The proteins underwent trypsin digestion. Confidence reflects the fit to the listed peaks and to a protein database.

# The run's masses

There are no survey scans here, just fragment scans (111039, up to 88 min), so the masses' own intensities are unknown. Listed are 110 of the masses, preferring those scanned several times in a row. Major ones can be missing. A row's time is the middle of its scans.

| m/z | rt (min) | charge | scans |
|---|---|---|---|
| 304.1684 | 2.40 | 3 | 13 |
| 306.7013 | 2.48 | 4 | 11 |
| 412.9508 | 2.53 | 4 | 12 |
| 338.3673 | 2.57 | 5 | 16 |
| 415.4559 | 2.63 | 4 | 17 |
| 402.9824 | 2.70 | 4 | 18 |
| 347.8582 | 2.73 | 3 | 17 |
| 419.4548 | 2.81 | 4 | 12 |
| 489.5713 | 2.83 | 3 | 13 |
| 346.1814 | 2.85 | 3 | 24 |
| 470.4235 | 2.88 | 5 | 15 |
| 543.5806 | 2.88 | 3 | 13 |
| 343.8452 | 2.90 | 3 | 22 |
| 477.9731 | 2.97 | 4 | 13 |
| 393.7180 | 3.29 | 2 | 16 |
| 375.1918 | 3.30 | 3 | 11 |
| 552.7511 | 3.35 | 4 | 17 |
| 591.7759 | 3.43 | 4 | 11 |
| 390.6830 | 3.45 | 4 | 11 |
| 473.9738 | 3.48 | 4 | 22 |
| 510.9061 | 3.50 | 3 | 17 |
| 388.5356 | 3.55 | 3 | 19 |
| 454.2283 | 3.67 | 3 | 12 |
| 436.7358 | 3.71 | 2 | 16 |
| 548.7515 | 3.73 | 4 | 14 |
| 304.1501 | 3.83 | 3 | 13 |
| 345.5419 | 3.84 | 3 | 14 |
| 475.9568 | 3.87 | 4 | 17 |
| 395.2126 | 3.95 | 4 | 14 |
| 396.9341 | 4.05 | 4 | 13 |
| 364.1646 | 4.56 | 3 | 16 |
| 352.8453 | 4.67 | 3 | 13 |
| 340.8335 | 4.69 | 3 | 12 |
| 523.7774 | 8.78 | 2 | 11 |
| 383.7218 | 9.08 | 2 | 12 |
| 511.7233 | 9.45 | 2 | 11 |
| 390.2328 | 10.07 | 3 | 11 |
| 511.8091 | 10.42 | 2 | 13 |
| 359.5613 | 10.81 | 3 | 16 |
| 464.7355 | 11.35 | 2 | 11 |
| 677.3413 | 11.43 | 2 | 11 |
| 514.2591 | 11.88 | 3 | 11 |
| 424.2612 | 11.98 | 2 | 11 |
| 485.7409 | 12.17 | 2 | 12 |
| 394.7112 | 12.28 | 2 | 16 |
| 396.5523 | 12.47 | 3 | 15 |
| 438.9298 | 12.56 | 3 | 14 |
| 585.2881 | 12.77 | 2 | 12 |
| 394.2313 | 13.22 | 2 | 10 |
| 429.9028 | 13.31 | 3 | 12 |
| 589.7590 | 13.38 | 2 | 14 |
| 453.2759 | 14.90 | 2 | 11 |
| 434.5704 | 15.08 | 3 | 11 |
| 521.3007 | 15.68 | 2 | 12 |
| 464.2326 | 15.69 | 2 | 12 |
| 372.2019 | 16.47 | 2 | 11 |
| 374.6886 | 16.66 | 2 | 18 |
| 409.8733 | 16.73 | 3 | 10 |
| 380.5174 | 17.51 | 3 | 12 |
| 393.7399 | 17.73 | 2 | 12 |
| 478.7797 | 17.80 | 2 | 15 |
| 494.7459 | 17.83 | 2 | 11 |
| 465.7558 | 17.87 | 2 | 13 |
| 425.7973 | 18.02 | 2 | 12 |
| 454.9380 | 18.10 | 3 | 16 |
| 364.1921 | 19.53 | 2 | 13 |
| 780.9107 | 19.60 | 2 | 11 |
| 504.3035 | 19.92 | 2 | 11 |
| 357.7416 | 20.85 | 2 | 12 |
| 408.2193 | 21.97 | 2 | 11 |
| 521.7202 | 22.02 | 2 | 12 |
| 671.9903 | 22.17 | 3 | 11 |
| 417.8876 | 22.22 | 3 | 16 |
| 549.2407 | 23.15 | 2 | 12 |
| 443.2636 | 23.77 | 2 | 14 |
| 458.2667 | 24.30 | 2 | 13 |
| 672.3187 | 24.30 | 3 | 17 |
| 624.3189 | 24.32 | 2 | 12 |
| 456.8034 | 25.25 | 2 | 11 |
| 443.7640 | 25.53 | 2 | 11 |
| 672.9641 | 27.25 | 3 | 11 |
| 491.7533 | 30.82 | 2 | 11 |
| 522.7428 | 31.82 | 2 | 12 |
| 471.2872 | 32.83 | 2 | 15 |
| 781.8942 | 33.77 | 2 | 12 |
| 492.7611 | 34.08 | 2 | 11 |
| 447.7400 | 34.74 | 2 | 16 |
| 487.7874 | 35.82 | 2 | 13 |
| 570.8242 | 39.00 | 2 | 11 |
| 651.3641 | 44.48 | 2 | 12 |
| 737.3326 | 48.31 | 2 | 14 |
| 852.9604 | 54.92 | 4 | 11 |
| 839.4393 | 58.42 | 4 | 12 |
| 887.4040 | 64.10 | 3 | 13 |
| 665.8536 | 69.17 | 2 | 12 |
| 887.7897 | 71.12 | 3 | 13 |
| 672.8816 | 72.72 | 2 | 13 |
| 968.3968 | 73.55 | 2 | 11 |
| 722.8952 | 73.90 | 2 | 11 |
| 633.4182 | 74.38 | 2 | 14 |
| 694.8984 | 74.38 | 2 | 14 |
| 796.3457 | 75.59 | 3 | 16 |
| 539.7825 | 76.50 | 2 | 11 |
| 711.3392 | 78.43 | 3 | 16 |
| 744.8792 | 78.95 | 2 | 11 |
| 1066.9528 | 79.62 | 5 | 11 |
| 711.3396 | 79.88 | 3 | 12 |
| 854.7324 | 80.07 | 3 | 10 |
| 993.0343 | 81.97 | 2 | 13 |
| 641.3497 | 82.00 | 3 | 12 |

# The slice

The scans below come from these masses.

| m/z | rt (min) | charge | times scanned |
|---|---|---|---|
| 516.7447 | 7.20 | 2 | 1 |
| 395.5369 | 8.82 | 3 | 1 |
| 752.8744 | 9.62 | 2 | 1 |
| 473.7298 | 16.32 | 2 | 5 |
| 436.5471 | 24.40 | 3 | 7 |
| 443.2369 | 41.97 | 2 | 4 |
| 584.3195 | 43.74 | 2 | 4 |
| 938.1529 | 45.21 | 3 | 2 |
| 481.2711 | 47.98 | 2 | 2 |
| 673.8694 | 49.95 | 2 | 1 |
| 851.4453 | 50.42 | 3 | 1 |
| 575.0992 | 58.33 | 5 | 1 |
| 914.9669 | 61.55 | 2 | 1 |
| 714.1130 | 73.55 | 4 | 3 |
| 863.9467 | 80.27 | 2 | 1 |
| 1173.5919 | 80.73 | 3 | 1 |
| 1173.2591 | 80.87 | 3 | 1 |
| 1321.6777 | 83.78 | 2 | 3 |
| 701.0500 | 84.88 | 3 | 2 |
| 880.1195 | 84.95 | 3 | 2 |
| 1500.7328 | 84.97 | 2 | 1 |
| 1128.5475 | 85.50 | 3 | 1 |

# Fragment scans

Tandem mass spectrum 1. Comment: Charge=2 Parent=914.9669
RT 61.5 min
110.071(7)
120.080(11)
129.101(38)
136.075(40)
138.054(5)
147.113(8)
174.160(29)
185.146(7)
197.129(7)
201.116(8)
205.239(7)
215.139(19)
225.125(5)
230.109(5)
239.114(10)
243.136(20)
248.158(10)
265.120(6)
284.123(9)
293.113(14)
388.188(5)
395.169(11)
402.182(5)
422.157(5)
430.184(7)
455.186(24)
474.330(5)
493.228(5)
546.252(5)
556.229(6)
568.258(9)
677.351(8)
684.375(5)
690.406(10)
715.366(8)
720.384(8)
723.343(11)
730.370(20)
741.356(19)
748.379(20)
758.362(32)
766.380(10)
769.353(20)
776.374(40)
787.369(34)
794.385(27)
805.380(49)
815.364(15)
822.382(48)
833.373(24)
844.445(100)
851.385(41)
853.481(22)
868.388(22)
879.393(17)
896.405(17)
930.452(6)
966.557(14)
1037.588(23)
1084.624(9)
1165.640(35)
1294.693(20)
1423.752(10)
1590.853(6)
Assignments:
* 147.113 = y1 +K
* 248.158 = y2 +T
* 474.330 = y4 +LI
* 690.406 = y6 +SE
* 853.481 = y7 +Y
* 966.557 = y8 +I
* 1037.588 = y9 +A
* 1165.640 = y11 +GA
* 1294.693 = y12 +E
* 1423.752 = y13 +E
* 243.136 = b2 +EL
* 129.101 = y1-H2O
* 225.125 = b2-H2O
* 388.188 = b3-H2O
* 215.139 = a2
* 422.157 = internal YEE
* 493.228 = internal IYSE
* 136.075 = immonium Y
Proposed peptide: ELYEEGAAIYSELITK
Confidence in the match: confident
Lower-ranked matches: none

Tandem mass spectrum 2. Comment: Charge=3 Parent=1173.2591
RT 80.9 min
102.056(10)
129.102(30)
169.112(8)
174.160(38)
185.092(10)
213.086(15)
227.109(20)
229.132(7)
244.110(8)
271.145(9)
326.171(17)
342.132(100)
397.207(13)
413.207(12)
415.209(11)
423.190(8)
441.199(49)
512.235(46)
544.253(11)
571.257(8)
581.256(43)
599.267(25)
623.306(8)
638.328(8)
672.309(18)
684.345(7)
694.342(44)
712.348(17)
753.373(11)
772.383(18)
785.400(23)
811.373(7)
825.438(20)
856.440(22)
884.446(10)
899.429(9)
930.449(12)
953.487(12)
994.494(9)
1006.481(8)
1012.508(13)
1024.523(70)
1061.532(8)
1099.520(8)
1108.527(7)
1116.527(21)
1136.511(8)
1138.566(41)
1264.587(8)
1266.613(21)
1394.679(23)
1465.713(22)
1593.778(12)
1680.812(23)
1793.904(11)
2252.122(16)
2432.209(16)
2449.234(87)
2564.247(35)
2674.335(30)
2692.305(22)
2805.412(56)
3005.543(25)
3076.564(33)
Assignments:
* 415.209 = y3 +HMK
* 544.253 = y4 +E
* 672.309 = y5 +Q
* 785.400 = y6 +L
* 856.440 = y7 +A
* 1024.523 = y9 +PA
* 1138.566 = y10 +N
* 1266.613 = y11 +Q
* 1394.679 = y12 +Q
* 1465.713 = y13 +A
* 1593.778 = y14 +Q
* 1680.812 = y15 +S
* 1793.904 = y16 +L
* 1061.532 = y19²⁺ +QSI
* 2449.234 = y22 +PVM
* 2564.247 = y23 +D
* 2692.305 = y24 +Q
* 2805.412 = y25 +L
* 3005.543 = y27 +SI
* 3076.564 = y28 +A
* 213.086 = b2 +DP
* 342.132 = b3 +E
* 441.199 = b4 +V
* 512.235 = b5 +A
* 599.267 = b6 +S
* 712.348 = b7 +I
* 825.438 = b8 +L
* 953.487 = b9 +Q
* 129.102 = y1-H2O
* 2432.209 = y22-NH3
* 2674.335 = y24-H2O
* 423.190 = b4-H2O
* 581.256 = b6-H2O
* 694.342 = b7-H2O
* 185.092 = a2
* 326.171 = internal PEV
* 397.207 = internal PEVA
* 102.056 = immonium E
Proposed peptide: DPEVASILQDPVMQSILSQAQQNPAALQEHMK selected as M+1
Confidence in the match: confident
Lower-ranked matches: none

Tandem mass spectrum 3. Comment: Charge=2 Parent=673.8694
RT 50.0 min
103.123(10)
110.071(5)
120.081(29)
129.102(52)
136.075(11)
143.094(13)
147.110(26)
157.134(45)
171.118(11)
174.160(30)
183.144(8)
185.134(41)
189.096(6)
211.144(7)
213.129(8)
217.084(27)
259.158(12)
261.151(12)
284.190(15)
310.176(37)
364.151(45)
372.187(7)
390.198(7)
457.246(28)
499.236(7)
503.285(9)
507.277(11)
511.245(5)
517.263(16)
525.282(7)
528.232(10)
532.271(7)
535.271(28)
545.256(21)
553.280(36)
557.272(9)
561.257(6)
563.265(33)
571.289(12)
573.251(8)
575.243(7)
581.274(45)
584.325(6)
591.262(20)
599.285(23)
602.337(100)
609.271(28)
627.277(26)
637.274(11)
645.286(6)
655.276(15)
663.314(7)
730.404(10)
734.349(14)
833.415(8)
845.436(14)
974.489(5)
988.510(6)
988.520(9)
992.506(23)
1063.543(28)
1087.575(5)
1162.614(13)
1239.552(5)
Assignments:
* 147.110 = y1 +K
* 261.151 = y2 +N
* 390.198 = y3 +E
* 503.285 = y4 +I
* 730.404 = y6 +NL
* 845.436 = y7 +D
* 992.506 = y8 +F
* 1063.543 = y9 +A
* 532.271 = y9²⁺
* 1162.614 = y10 +V
* 129.102 = y1-H2O
* 372.187 = y3-H2O
* 974.489 = y8-H2O
* 157.134 = a2
* 120.081 = immonium F
Proposed peptide: AIVAFDNLIENK
Confidence in the match: confident
Lower-ranked matches: none

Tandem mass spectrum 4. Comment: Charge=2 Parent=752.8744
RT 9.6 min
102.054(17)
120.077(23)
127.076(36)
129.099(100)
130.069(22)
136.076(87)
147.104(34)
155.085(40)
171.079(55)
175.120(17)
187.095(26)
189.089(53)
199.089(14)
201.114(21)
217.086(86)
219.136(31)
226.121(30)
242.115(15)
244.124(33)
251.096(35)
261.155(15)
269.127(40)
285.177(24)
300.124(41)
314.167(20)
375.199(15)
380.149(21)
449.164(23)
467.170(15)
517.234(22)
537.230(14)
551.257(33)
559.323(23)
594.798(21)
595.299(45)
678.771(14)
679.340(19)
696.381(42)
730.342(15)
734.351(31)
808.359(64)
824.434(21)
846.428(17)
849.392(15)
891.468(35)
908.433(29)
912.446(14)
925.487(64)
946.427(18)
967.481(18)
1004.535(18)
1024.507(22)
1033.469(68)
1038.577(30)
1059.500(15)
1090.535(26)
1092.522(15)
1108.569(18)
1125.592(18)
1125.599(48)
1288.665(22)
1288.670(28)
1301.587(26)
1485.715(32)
Assignments:
* 261.155 = y2 +NK
* 375.199 = y3 +N
* 559.323 = y5 +LA
* 696.381 = y6 +H
* 824.434 = y7 +Q
* 925.487 = y8 +T
* 1038.577 = y9 +L
* 1125.599 = y10 +S
* 1288.665 = y11 +Y
* 380.149 = b3 +SEY
* 467.170 = b4 +S
* 946.427 = b8
* 1059.500 = b9 +L
* 679.340 = y6-NH3
* 1108.569 = y10-NH3
* 449.164 = b4-H2O
* 189.089 = a2
* 102.054 = immonium E
* 136.076 = immonium Y
Proposed peptide: SEYSLTQHLANNK
Confidence in the match: confident
Lower-ranked matches: none

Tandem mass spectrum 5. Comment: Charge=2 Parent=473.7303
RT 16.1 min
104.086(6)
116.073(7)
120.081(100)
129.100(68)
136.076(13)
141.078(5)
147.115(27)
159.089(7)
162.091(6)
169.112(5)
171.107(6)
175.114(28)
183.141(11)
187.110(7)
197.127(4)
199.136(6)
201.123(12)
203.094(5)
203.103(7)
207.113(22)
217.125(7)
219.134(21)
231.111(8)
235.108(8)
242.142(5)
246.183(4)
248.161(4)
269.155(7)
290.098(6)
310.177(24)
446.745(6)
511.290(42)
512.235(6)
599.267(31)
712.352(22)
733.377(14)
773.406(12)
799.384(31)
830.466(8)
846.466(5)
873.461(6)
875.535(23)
Assignments:
* 147.115 = y1 +K
* 310.177 = y2 +Y
* 512.235 = y4 +SD
* 599.267 = y5 +S
* 712.352 = y6 +I
* 799.384 = y7 +S
* 235.108 = b2 +FS
* 207.113 = a2
* 201.123 = internal SI
* 290.098 = internal SSD
* 120.081 = immonium F
* 136.076 = immonium Y
Proposed peptide: FSISSDYK
Confidence in the match: confident
Lower-ranked matches: none

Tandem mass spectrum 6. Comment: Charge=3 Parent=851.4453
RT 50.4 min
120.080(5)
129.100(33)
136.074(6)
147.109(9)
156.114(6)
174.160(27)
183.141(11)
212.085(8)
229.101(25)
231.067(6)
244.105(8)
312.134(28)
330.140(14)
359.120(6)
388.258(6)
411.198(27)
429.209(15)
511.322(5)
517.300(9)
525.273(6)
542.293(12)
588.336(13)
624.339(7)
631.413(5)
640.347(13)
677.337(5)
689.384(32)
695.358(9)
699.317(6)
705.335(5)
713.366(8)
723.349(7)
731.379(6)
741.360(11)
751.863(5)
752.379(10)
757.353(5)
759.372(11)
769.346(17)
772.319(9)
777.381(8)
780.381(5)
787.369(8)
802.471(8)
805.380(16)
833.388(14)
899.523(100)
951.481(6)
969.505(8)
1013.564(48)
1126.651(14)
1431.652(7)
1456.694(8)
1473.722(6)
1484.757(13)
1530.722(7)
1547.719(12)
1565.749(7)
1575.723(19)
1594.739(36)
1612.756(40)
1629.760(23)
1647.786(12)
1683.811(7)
Assignments:
* 388.258 = y3 +QIK
* 517.300 = y4 +E
* 588.336 = y5 +A
* 689.384 = y6 +T
* 802.471 = y7 +I
* 899.523 = y8 +P
* 1013.564 = y9 +N
* 1126.651 = y10 +L
* 1484.757 = y13 +DDQ
* 330.140 = b3 +NNT
* 429.209 = b4 +V
* 542.293 = b5 +I
* 969.505 = b10
* 312.134 = b3-H2O
* 411.198 = b4-H2O
* 525.273 = b5-NH3
* 624.339 = b6-NH3
* 951.481 = b10-H2O
* 359.120 = internal DDQ
Proposed peptide: NNTVIVAEGAVDDQLNPITAEQIK
Confidence in the match: confident
Lower-ranked matches: none

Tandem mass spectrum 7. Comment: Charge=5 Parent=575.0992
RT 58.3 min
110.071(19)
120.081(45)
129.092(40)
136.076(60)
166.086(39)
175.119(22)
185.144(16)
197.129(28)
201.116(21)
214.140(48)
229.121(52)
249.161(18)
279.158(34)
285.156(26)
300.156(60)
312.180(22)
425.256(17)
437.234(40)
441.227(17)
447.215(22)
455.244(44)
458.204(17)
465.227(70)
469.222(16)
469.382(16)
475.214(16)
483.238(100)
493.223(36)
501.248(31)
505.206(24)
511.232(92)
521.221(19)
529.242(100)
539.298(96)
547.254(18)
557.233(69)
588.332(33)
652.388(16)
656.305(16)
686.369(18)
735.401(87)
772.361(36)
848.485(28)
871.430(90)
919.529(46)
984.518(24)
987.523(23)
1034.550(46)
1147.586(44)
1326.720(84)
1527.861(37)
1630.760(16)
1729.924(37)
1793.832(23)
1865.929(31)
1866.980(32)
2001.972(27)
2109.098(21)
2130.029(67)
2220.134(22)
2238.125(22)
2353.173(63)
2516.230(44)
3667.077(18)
Assignments:
* 175.119 = y1 +R
* 312.180 = y2 +H
* 425.256 = y3 +I
* 539.298 = y4 +N
* 652.388 = y5 +L
* 1527.861 = y12
* 1729.924 = y14 +SD
* 1866.980 = y15 +H
* 2109.098 = y17 +LE
* 2238.125 = y18 +E
* 2353.173 = y19 +D
* 2516.230 = y20 +Y
* 2220.134 = y18-H2O
* 2001.972 = b16-H2O
* 2130.029 = b17-H2O
* 521.221 = internal LYDE
* 110.071 = immonium H
* 120.081 = immonium F
* 136.076 = immonium Y
Proposed peptide: QILYDELEHSDFRPYLQALNIHR selected as M+1
Confidence in the match: confident
Lower-ranked matches: none

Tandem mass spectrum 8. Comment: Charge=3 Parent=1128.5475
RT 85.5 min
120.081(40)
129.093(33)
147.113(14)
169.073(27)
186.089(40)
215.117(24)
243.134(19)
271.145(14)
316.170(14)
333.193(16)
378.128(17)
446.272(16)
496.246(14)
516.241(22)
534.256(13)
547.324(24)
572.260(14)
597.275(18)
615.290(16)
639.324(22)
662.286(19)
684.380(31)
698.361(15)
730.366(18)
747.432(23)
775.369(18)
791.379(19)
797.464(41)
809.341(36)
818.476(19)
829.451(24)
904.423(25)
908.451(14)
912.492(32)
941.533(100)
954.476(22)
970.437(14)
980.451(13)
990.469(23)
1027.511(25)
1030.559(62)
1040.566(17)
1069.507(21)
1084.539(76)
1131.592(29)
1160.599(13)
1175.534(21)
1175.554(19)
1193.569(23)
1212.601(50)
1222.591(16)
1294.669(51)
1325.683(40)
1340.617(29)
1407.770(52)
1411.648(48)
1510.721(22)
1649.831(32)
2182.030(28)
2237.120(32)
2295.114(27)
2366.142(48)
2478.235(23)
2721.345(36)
Assignments:
* 333.193 = y3 +ASR
* 446.272 = y4 +L
* 547.324 = y5 +T
* 684.380 = y6 +H
* 797.464 = y7 +I
* 912.492 = y8 +D
* 1027.511 = y9 +N[Deamidated]
* 1084.539 = y10 +G
* 1212.601 = y11 +Q
* 1325.683 = y12 +L
* 990.469 = y17²⁺
* 2182.030 = y19 +SD
* 2295.114 = y20 +L
* 2366.142 = y21 +A
* 2721.345 = y24 +LEI
* 186.089 = b2 +GQ
* 662.286 = b6
* 775.369 = b7 +L
* 534.256 = y10-NH3²⁺
* 378.128 = internal FDD
* 120.081 = immonium F
Proposed peptide: GQFDDVLEIALSDFETNYLQGN[Deamidated]DIHTLASR selected as M+1
Confidence in the match: probable
Lower-ranked matches: none

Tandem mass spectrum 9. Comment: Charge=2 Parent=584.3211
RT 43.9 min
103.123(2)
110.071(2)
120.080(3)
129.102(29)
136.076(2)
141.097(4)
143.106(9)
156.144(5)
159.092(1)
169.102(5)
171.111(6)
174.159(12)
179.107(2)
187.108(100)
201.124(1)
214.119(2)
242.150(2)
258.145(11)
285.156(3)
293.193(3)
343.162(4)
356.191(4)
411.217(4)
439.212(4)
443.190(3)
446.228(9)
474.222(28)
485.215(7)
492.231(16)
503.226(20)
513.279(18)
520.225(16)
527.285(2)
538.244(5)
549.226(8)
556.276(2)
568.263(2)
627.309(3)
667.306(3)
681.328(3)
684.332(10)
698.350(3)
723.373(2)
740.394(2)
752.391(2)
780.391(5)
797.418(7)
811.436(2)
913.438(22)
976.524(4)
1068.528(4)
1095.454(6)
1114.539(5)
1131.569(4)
Assignments:
* 187.108 = y2 +PA
* 258.145 = y3 +A
* 171.111 = b2 +AV
* 242.150 = b3 +A
* 356.191 = b4 +N
* 684.332 = b7 +VND
* 797.418 = b8 +I
* 667.306 = b7-NH3
* 780.391 = b8-NH3
* 285.156 = internal VAN
* 343.162 = internal NDI
* 443.190 = internal NVND
Proposed peptide: AVANVNDIIAPA
Confidence in the match: confident
Lower-ranked matches: none

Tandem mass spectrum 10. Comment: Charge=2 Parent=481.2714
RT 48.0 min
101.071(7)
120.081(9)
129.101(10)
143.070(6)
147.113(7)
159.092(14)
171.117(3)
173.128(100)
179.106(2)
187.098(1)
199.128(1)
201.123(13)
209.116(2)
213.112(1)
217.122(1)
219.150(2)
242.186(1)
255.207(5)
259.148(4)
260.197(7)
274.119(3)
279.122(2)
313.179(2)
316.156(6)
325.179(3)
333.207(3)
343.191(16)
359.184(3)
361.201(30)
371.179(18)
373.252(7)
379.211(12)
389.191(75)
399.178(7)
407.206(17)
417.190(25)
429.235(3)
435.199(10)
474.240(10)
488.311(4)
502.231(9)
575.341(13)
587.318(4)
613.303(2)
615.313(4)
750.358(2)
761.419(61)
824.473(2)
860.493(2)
Assignments:
* 147.113 = y1 +K
* 260.197 = y2 +L
* 488.311 = y4 +DI
* 575.341 = y5 +S
* 761.419 = y6 +W
* 860.493 = y7 +V
* 201.123 = b2 +TV
* 474.240 = b4 +WS
* 129.101 = y1-H2O
* 242.186 = y2-H2O
* 173.128 = a2
* 274.119 = internal WS
* 429.235 = internal SDIL
* 502.231 = internal WSDI
* 159.092 = immonium W
Proposed peptide: TVWSDILK
Confidence in the match: confident
Lower-ranked matches: none

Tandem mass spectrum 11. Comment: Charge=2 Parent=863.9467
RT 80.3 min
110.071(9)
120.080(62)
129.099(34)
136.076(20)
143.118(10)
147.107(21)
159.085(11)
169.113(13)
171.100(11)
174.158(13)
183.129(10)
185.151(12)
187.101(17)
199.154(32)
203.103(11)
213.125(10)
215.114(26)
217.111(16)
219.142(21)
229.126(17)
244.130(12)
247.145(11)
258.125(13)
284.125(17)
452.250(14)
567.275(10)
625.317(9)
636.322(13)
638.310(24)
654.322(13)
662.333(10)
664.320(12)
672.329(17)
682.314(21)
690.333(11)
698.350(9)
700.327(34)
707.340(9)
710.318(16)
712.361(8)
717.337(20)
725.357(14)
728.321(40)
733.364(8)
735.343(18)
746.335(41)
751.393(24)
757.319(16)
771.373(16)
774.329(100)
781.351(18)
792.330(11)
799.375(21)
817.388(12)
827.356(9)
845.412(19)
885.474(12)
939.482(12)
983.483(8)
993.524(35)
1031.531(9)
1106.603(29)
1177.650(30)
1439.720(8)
Assignments:
* 452.250 = y4
* 567.275 = y5 +D
* 638.310 = y6 +A
* 751.393 = y7 +L
* 993.524 = y9 +EL
* 1106.603 = y10 +L
* 1177.650 = y11 +A
* 284.125 = b3-H2O
* 845.412 = b8-H2O
* 120.080 = immonium F
* 136.076 = immonium Y
Proposed peptide: VDSTFALELLADAYAK
Confidence in the match: probable
Lower-ranked matches: none

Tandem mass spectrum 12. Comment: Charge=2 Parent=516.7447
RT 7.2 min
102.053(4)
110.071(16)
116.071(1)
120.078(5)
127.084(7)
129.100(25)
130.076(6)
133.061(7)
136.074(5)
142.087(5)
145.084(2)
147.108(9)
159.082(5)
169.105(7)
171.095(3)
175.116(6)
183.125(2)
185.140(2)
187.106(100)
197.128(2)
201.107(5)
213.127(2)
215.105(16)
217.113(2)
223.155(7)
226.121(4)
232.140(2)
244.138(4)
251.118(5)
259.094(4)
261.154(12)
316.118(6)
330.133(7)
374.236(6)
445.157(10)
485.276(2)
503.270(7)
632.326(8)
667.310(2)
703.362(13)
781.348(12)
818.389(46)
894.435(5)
Assignments:
* 261.154 = y2 +NK
* 374.236 = y3 +L
* 632.326 = y5 +EE
* 703.362 = y6 +A
* 818.389 = y7 +D
* 215.105 = b2 +DV
* 330.133 = b3 +D
* 485.276 = y4-H2O
* 187.106 = a2
* 259.094 = internal EE
* 445.157 = internal DAEE
Proposed peptide: DVDAEELNK
Confidence in the match: likely
Lower-ranked matches: none

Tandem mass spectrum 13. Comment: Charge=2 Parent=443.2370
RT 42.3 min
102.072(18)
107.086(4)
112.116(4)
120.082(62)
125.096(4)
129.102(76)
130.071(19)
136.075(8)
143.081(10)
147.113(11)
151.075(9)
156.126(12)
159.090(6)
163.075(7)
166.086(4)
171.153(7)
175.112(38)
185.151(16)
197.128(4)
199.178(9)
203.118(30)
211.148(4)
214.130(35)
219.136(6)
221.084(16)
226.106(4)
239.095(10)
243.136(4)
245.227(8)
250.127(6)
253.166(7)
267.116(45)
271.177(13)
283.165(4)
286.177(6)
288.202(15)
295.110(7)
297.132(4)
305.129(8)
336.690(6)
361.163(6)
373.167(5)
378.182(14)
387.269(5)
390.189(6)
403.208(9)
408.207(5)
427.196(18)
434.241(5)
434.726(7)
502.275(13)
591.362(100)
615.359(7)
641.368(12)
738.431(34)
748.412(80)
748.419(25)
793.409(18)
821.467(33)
Assignments:
* 288.202 = y2 +LR
* 387.269 = y3 +V
* 591.362 = y5 +FG
* 738.431 = y6 +F
* 295.110 = b2 +M[Oxidation]F
* 271.177 = y2-NH3
* 378.182 = b3-CH4SO
* 267.116 = a2
* 434.726 = p-NH3²⁺
* 120.082 = immonium F
Proposed peptide: M[Oxidation]FFGVLR
Confidence in the match: probable
Lower-ranked matches: none

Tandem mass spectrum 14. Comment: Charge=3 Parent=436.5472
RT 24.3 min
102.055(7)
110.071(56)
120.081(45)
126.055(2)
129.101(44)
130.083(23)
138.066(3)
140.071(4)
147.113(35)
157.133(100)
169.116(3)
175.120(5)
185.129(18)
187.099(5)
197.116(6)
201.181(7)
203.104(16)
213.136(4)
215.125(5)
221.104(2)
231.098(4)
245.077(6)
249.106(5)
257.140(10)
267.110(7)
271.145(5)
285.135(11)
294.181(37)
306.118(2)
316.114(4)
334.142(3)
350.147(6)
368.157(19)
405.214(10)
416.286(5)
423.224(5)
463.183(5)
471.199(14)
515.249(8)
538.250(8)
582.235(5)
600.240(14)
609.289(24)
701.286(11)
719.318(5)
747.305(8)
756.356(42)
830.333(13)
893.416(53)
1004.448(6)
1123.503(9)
Assignments:
* 147.113 = y1 +K
* 294.181 = y2 +F
* 423.224 = y3 +E
* 538.250 = y4 +D
* 609.289 = y5 +A
* 756.356 = y6 +F
* 893.416 = y7 +H
* 1123.503 = y9 +TE
* 185.129 = b2 +AI
* 129.101 = y1-H2O
* 405.214 = y3-H2O
* 1004.448 = y8-H2O
* 157.133 = a2
* 203.104 = internal TE-CO
* 231.098 = internal TE
* 245.077 = internal DE
* 257.140 = internal HF-CO
* 267.110 = internal EH
* 285.135 = internal HF
* 316.114 = internal ADE
* 334.142 = internal FAD
* 350.147 = internal TEH-H2O
* 368.157 = internal TEH
* 463.183 = internal FADE
* 471.199 = internal HFAD
* 102.055 = immonium E
* 110.071 = immonium H
* 120.081 = immonium F
Proposed peptide: AITEHFADEFK
Confidence in the match: confident
Lower-ranked matches: none

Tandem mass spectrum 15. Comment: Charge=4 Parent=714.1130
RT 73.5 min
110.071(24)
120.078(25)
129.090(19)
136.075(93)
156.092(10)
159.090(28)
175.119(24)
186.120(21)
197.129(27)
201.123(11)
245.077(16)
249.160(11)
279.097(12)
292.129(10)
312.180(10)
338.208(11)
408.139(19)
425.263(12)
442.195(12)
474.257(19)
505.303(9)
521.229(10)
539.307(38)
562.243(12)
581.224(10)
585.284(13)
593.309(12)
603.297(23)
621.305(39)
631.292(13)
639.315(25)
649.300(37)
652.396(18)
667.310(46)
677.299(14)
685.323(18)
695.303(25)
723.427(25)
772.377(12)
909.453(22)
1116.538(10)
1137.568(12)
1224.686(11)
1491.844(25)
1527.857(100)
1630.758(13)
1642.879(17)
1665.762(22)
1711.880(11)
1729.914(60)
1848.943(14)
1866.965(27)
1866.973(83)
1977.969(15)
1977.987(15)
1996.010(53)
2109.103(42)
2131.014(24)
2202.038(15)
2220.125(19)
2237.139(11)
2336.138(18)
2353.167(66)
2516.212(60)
Assignments:
* 175.119 = y1 +R
* 312.180 = y2 +H
* 425.263 = y3 +I
* 539.307 = y4 +N
* 652.396 = y5 +L
* 723.427 = y6 +A
* 1224.686 = y10
* 1527.857 = y12 +FR
* 1642.879 = y13 +D
* 1729.914 = y14 +S
* 1866.973 = y15 +H
* 1996.010 = y16 +E
* 2109.103 = y17 +L
* 2353.167 = y19 +DE
* 2516.212 = y20 +Y
* 338.208 = b3 +[Gln->pyro-Glu]-QIL
* 2131.014 = b17
* 2202.038 = b18 +A
* 772.377 = b19³⁺ +L
* 1848.943 = y15-H2O
* 1977.987 = y16-H2O
* 2220.125 = y18-H2O
* 2336.138 = y19-NH3
* 197.129 = a2
* 245.077 = internal DE
* 279.097 = internal YD
* 408.139 = internal YDE
* 110.071 = immonium H
* 136.075 = immonium Y
Proposed peptide: [Gln->pyro-Glu]-QILYDELEHSDFRPYLQALNIHR
Confidence in the match: confident
Lower-ranked matches: none

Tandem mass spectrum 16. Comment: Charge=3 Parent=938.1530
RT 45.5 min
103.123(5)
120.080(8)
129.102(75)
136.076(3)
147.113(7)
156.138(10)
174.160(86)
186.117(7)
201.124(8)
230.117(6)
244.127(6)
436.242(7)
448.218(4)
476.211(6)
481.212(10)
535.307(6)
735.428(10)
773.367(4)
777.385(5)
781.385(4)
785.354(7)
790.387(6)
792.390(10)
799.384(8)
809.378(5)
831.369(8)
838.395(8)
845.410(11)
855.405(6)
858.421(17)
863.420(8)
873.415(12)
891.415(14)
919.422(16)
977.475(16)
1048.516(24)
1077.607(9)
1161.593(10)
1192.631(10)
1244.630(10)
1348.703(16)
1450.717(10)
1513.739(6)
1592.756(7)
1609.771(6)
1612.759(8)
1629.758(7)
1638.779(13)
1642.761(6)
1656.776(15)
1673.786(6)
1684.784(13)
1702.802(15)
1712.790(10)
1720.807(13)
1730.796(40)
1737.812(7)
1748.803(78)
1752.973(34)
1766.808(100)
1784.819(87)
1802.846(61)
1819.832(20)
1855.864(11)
Assignments:
* 147.113 = y1 +K
* 436.242 = y4 +STT
* 535.307 = y5 +V
* 735.428 = y7 +TV
* 1077.607 = y11
* 1192.631 = y12 +D
* 1450.717 = y14 +EE
* 792.390 = b8
* 977.475 = b10 +GQ
* 1048.516 = b11 +A
* 1161.593 = b12 +I
* 129.102 = y1-H2O
* 1244.630 = b13-H2O
* 244.127 = a3
Proposed peptide: VDGHVGNLGQAITVEEDGSVVTVVSTTK selected as M+1
Confidence in the match: probable
Lower-ranked matches: none

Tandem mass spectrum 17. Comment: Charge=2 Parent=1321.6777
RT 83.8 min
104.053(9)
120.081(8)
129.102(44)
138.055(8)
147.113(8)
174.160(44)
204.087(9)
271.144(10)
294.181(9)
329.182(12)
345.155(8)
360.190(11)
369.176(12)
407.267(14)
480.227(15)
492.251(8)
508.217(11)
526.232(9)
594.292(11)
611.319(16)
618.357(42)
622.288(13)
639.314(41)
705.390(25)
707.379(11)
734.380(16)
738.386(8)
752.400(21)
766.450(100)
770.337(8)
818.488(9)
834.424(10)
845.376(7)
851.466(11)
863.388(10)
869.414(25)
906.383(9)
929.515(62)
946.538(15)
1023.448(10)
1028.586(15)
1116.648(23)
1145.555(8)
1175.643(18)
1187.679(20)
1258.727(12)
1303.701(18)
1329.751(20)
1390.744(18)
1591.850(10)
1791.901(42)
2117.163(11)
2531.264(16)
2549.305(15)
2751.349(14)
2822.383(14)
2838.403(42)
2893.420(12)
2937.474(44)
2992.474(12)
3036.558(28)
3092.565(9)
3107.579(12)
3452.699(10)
Assignments:
* 147.113 = y1 +K
* 294.181 = y2 +F
* 407.267 = y3 +I
* 766.450 = y6 +PYV
* 929.515 = y7 +Y
* 1028.586 = y8 +V
* 1175.643 = y9 +F
* 1303.701 = y11 +GA
* 1390.744 = y12 +S
* 1791.901 = y16
* 526.232 = b4
* 639.314 = b5 +L
* 752.400 = b6 +I
* 851.466 = b7 +V
* 129.102 = y1-H2O
* 508.217 = b4-H2O
* 622.288 = b5-NH3
* 734.380 = b6-H2O
* 611.319 = a5
* 329.182 = internal TNL
* 360.190 = internal VYP
* 120.081 = immonium F
Proposed peptide: FYTNLIVGSQESGAFVYPYVIFK
Confidence in the match: confident
Lower-ranked matches: none
Probably mixed in: GVMGYTEDAVVSSDFLGDTHSSIFDAAAGIQLSPQFVK, charge 3, m/z 1320.64; its peaks: y6 705.390, y8 946.538, b10 1023.448, y10 1116.648, y11 1187.679, y13 1329.751, y15 1591.850, y24 2549.305, y27 2838.403, y28 2937.474, y30 3107.579, y33 3452.699

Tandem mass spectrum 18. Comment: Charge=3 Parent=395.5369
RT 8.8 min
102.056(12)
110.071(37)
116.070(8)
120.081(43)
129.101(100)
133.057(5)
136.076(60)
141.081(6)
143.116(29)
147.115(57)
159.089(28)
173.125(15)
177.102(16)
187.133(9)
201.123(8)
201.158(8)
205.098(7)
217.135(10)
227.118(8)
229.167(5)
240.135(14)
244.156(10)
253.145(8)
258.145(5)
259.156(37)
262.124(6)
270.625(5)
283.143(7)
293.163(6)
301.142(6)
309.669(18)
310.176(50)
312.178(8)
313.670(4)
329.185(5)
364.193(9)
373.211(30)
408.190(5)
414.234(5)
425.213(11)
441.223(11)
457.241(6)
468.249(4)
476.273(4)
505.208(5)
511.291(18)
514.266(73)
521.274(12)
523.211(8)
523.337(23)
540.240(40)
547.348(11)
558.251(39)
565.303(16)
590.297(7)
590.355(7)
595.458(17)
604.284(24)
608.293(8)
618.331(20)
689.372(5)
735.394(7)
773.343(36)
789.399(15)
Assignments:
* 147.115 = y1 +K
* 310.176 = y2 +Y
* 457.241 = y3 +F
* 514.266 = y4 +G
* 258.145 = b2 +EK
* 329.185 = b3 +A
* 558.251 = b5 +ND
* 129.101 = y1-H2O
* 240.135 = b2-H2O
* 425.213 = b4-H2O
* 540.240 = b5-H2O
* 270.625 = b5-H2O²⁺
* 102.056 = a1
* 120.081 = immonium F
* 136.076 = immonium Y
Proposed peptide: EKANDIGFYK
Confidence in the match: confident
Lower-ranked matches: none

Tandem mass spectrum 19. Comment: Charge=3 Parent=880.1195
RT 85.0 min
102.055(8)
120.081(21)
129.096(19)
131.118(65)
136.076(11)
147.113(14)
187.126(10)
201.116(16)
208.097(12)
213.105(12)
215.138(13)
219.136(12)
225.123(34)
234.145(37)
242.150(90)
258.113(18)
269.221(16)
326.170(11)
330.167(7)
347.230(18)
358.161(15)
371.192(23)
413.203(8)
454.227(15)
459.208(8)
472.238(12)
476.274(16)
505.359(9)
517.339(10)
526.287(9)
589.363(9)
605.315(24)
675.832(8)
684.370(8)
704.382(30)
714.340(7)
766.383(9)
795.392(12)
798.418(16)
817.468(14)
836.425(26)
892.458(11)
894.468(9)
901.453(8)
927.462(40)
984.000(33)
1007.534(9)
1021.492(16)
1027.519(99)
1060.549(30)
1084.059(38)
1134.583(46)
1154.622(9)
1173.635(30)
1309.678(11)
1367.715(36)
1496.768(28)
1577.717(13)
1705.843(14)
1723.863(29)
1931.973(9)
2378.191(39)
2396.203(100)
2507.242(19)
Assignments:
* 147.113 = y1 +K
* 234.145 = y2 +S
* 347.230 = y3 +I
* 476.274 = y4 +E
* 605.315 = y5 +E
* 704.382 = y6 +V
* 817.468 = y7 +I
* 1060.549 = y9 +NE
* 1173.635 = y10 +L
* 1367.715 = y12 +GH
* 684.370 = y12²⁺
* 1496.768 = y13 +E
* 798.418 = y14²⁺ +V
* 927.462 = y16²⁺ +EE
* 984.000 = y17²⁺ +L
* 1027.519 = y18²⁺ +S
* 1084.059 = y19²⁺ +L
* 1134.583 = y20²⁺ +T
* 242.150 = b2 +LQ
* 371.192 = b3 +E
* 472.238 = b4 +T
* 2507.242 = y22-H2O
* 225.123 = b2-NH3
* 454.227 = b4-H2O
* 215.138 = internal TL
* 330.167 = internal SLE
* 358.161 = internal EEV
* 459.208 = internal SLEE
* 102.055 = immonium E
Proposed peptide: LQETLSLEEVEGHLNEIVEEISK
Confidence in the match: confident
Lower-ranked matches: none

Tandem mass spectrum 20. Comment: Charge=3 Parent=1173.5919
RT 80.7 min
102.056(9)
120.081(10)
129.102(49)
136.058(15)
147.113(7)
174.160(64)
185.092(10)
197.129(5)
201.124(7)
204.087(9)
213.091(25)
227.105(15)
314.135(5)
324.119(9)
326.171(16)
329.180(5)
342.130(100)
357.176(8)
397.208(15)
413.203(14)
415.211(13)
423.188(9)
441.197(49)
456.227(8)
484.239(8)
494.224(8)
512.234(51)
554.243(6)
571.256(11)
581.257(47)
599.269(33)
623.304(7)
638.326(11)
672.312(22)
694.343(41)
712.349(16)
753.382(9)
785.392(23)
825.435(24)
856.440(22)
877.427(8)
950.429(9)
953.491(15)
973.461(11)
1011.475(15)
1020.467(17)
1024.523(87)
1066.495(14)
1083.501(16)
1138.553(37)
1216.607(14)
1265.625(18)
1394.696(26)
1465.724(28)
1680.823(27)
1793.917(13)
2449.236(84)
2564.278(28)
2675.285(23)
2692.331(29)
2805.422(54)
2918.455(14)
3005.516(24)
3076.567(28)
Assignments:
* 147.113 = y1 +K
* 415.211 = y3 +HM
* 672.312 = y5 +QE
* 785.392 = y6 +L
* 856.440 = y7 +A
* 1024.523 = y9 +PA
* 1138.553 = y10 +N
* 1394.696 = y12 +QQ
* 1465.724 = y13 +A
* 1680.823 = y15 +SQ
* 1793.917 = y16 +L
* 2449.236 = y22
* 2564.278 = y23 +D
* 2692.331 = y24 +Q
* 2805.422 = y25 +L
* 2918.455 = y26 +I
* 3005.516 = y27 +S
* 3076.567 = y28 +A
* 342.130 = b3 +DPE
* 441.197 = b4 +V
* 512.234 = b5 +A
* 599.269 = b6 +S
* 712.349 = b7 +I
* 825.435 = b8 +L
* 953.491 = b9 +Q
* 129.102 = y1-H2O
* 1216.607 = y22-NH3²⁺
* 2675.285 = y24-NH3
* 324.119 = b3-H2O
* 423.188 = b4-H2O
* 494.224 = b5-H2O
* 581.257 = b6-H2O
* 694.343 = b7-H2O
* 185.092 = a2
* 314.135 = a3
* 413.203 = a4
* 484.239 = a5
* 197.129 = internal PV
* 201.124 = internal SI
* 227.105 = internal PE
* 326.171 = internal PEV
* 329.180 = internal QSI
* 357.176 = internal LQD
* 397.208 = internal PEVA
* 456.227 = internal PVMQ
* 102.056 = immonium E
Proposed peptide: DPEVASILQDPVMQSILSQAQQNPAALQEHMK selected as M+2
Confidence in the match: confident
Lower-ranked matches: none

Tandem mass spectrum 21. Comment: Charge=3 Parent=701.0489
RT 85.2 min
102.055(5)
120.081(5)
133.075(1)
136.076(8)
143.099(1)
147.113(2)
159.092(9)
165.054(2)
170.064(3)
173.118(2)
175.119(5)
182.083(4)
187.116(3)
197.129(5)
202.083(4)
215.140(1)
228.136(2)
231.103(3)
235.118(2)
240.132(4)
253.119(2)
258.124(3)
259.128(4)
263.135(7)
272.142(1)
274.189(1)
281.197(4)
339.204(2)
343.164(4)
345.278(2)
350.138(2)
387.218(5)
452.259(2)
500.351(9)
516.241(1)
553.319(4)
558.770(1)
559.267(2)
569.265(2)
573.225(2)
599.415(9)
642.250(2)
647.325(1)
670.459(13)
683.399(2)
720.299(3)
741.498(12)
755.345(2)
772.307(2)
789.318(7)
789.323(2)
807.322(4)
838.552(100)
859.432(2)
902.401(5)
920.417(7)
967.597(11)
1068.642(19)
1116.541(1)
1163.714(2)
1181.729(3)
Assignments:
* 175.119 = y1 +R
* 274.189 = y2 +V
* 500.351 = y4 +IL
* 599.415 = y5 +V
* 670.459 = y6 +A
* 741.498 = y7 +A
* 838.552 = y8 +P
* 967.597 = y9 +E
* 1068.642 = y10 +T
* 1181.729 = y11 +L
* 258.124 = b2 +WA
* 573.225 = b5 +EAD
* 720.299 = b6 +F
* 807.322 = b7 +S
* 920.417 = b8 +L
* 1163.714 = y11-H2O
* 789.318 = b7-H2O
* 902.401 = b8-H2O
* 1116.541 = b10-H2O
* 197.129 = internal LT-H2O
* 215.140 = internal LT
* 240.132 = internal PAA
* 339.204 = internal PAAV
* 102.055 = immonium E
* 120.081 = immonium F
* 159.092 = immonium W
Proposed peptide: WAEADFSLLTEPAAVILVR
Confidence in the match: confident
Lower-ranked matches: none

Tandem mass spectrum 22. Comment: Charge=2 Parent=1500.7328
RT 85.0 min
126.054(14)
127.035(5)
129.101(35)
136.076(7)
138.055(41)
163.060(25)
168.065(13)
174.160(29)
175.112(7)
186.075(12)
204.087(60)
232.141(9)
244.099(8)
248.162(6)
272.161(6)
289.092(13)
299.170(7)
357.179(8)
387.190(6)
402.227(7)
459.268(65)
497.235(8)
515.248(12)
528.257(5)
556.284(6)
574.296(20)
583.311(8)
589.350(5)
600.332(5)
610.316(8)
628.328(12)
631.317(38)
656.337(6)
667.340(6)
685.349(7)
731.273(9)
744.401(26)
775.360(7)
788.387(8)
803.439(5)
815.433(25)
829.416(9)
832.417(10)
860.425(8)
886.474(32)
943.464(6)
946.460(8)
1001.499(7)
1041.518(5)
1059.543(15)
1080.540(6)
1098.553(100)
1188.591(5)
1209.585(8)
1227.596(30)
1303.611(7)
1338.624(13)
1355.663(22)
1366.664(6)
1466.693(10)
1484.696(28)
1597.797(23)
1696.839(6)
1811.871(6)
Assignments:
* 232.141 = y2 +GR
* 459.268 = y5 +GGL
* 574.296 = y6 +N[Deamidated]
* 631.317 = y7 +G
* 744.401 = y8 +L
* 815.433 = y9 +A
* 886.474 = y10 +A
* 1001.499 = y11 +D
* 1098.553 = y12 +P
* 1227.596 = y13 +E
* 1355.663 = y14 +Q
* 1484.696 = y15 +E
* 1597.797 = y16 +L
* 1696.839 = y17 +V
* 1811.871 = y18 +D
* 272.161 = b3 +SAI
* 387.190 = b4 +D
* 515.248 = b5 +Q
* 628.328 = b6 +L
* 685.349 = b7 +G
* 832.417 = b8 +F
* 946.460 = b9 +N
* 1059.543 = b10 +L
* 1188.591 = b11 +E
* 1303.611 = b12 +D
* 1080.540 = y12-H2O
* 1209.585 = y13-H2O
* 1338.624 = y14-NH3
* 1466.693 = y15-H2O
* 497.235 = b5-H2O
* 610.316 = b6-H2O
* 667.340 = b7-H2O
* 600.332 = a6
* 299.170 = internal QLG
* 357.179 = internal IDQ
Proposed peptide: SAIDQLGFNLEDVLEQEPDAALGN[Deamidated]GGLGR selected as M+1
Confidence in the match: probable
Lower-ranked matches: none

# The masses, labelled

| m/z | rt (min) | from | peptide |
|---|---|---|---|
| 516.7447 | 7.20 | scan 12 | DVDAEELNK (uncertain) |
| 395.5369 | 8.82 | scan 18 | EKANDIGFYK |
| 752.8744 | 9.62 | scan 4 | SEYSLTQHLANNK |
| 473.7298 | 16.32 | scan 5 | FSISSDYK |
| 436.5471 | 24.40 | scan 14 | AITEHFADEFK |
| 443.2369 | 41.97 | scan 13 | M[Oxidation]FFGVLR |
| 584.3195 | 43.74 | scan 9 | AVANVNDIIAPA |
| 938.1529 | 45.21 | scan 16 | VDGHVGNLGQAITVEEDGSVVTVVSTTK selected as M+1 |
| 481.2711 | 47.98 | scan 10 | TVWSDILK |
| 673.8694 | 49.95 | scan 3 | AIVAFDNLIENK |
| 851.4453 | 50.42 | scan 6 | NNTVIVAEGAVDDQLNPITAEQIK |
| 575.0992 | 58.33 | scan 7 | QILYDELEHSDFRPYLQALNIHR selected as M+1 |
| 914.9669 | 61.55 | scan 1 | ELYEEGAAIYSELITK |
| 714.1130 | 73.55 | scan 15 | [Gln->pyro-Glu]-QILYDELEHSDFRPYLQALNIHR |
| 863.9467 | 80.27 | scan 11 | VDSTFALELLADAYAK |
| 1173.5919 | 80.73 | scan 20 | DPEVASILQDPVMQSILSQAQQNPAALQEHMK selected as M+2 |
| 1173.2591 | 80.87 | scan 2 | DPEVASILQDPVMQSILSQAQQNPAALQEHMK selected as M+1 |
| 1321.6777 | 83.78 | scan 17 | FYTNLIVGSQESGAFVYPYVIFK |
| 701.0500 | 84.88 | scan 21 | WAEADFSLLTEPAAVILVR |
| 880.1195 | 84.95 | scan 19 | LQETLSLEEVEGHLNEIVEEISK |
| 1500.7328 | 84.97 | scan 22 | SAIDQLGFNLEDVLEQEPDAALGN[Deamidated]GGLGR selected as M+1 |
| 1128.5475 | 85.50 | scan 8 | GQFDDVLEIALSDFETNYLQGN[Deamidated]DIHTLASR selected as M+1 |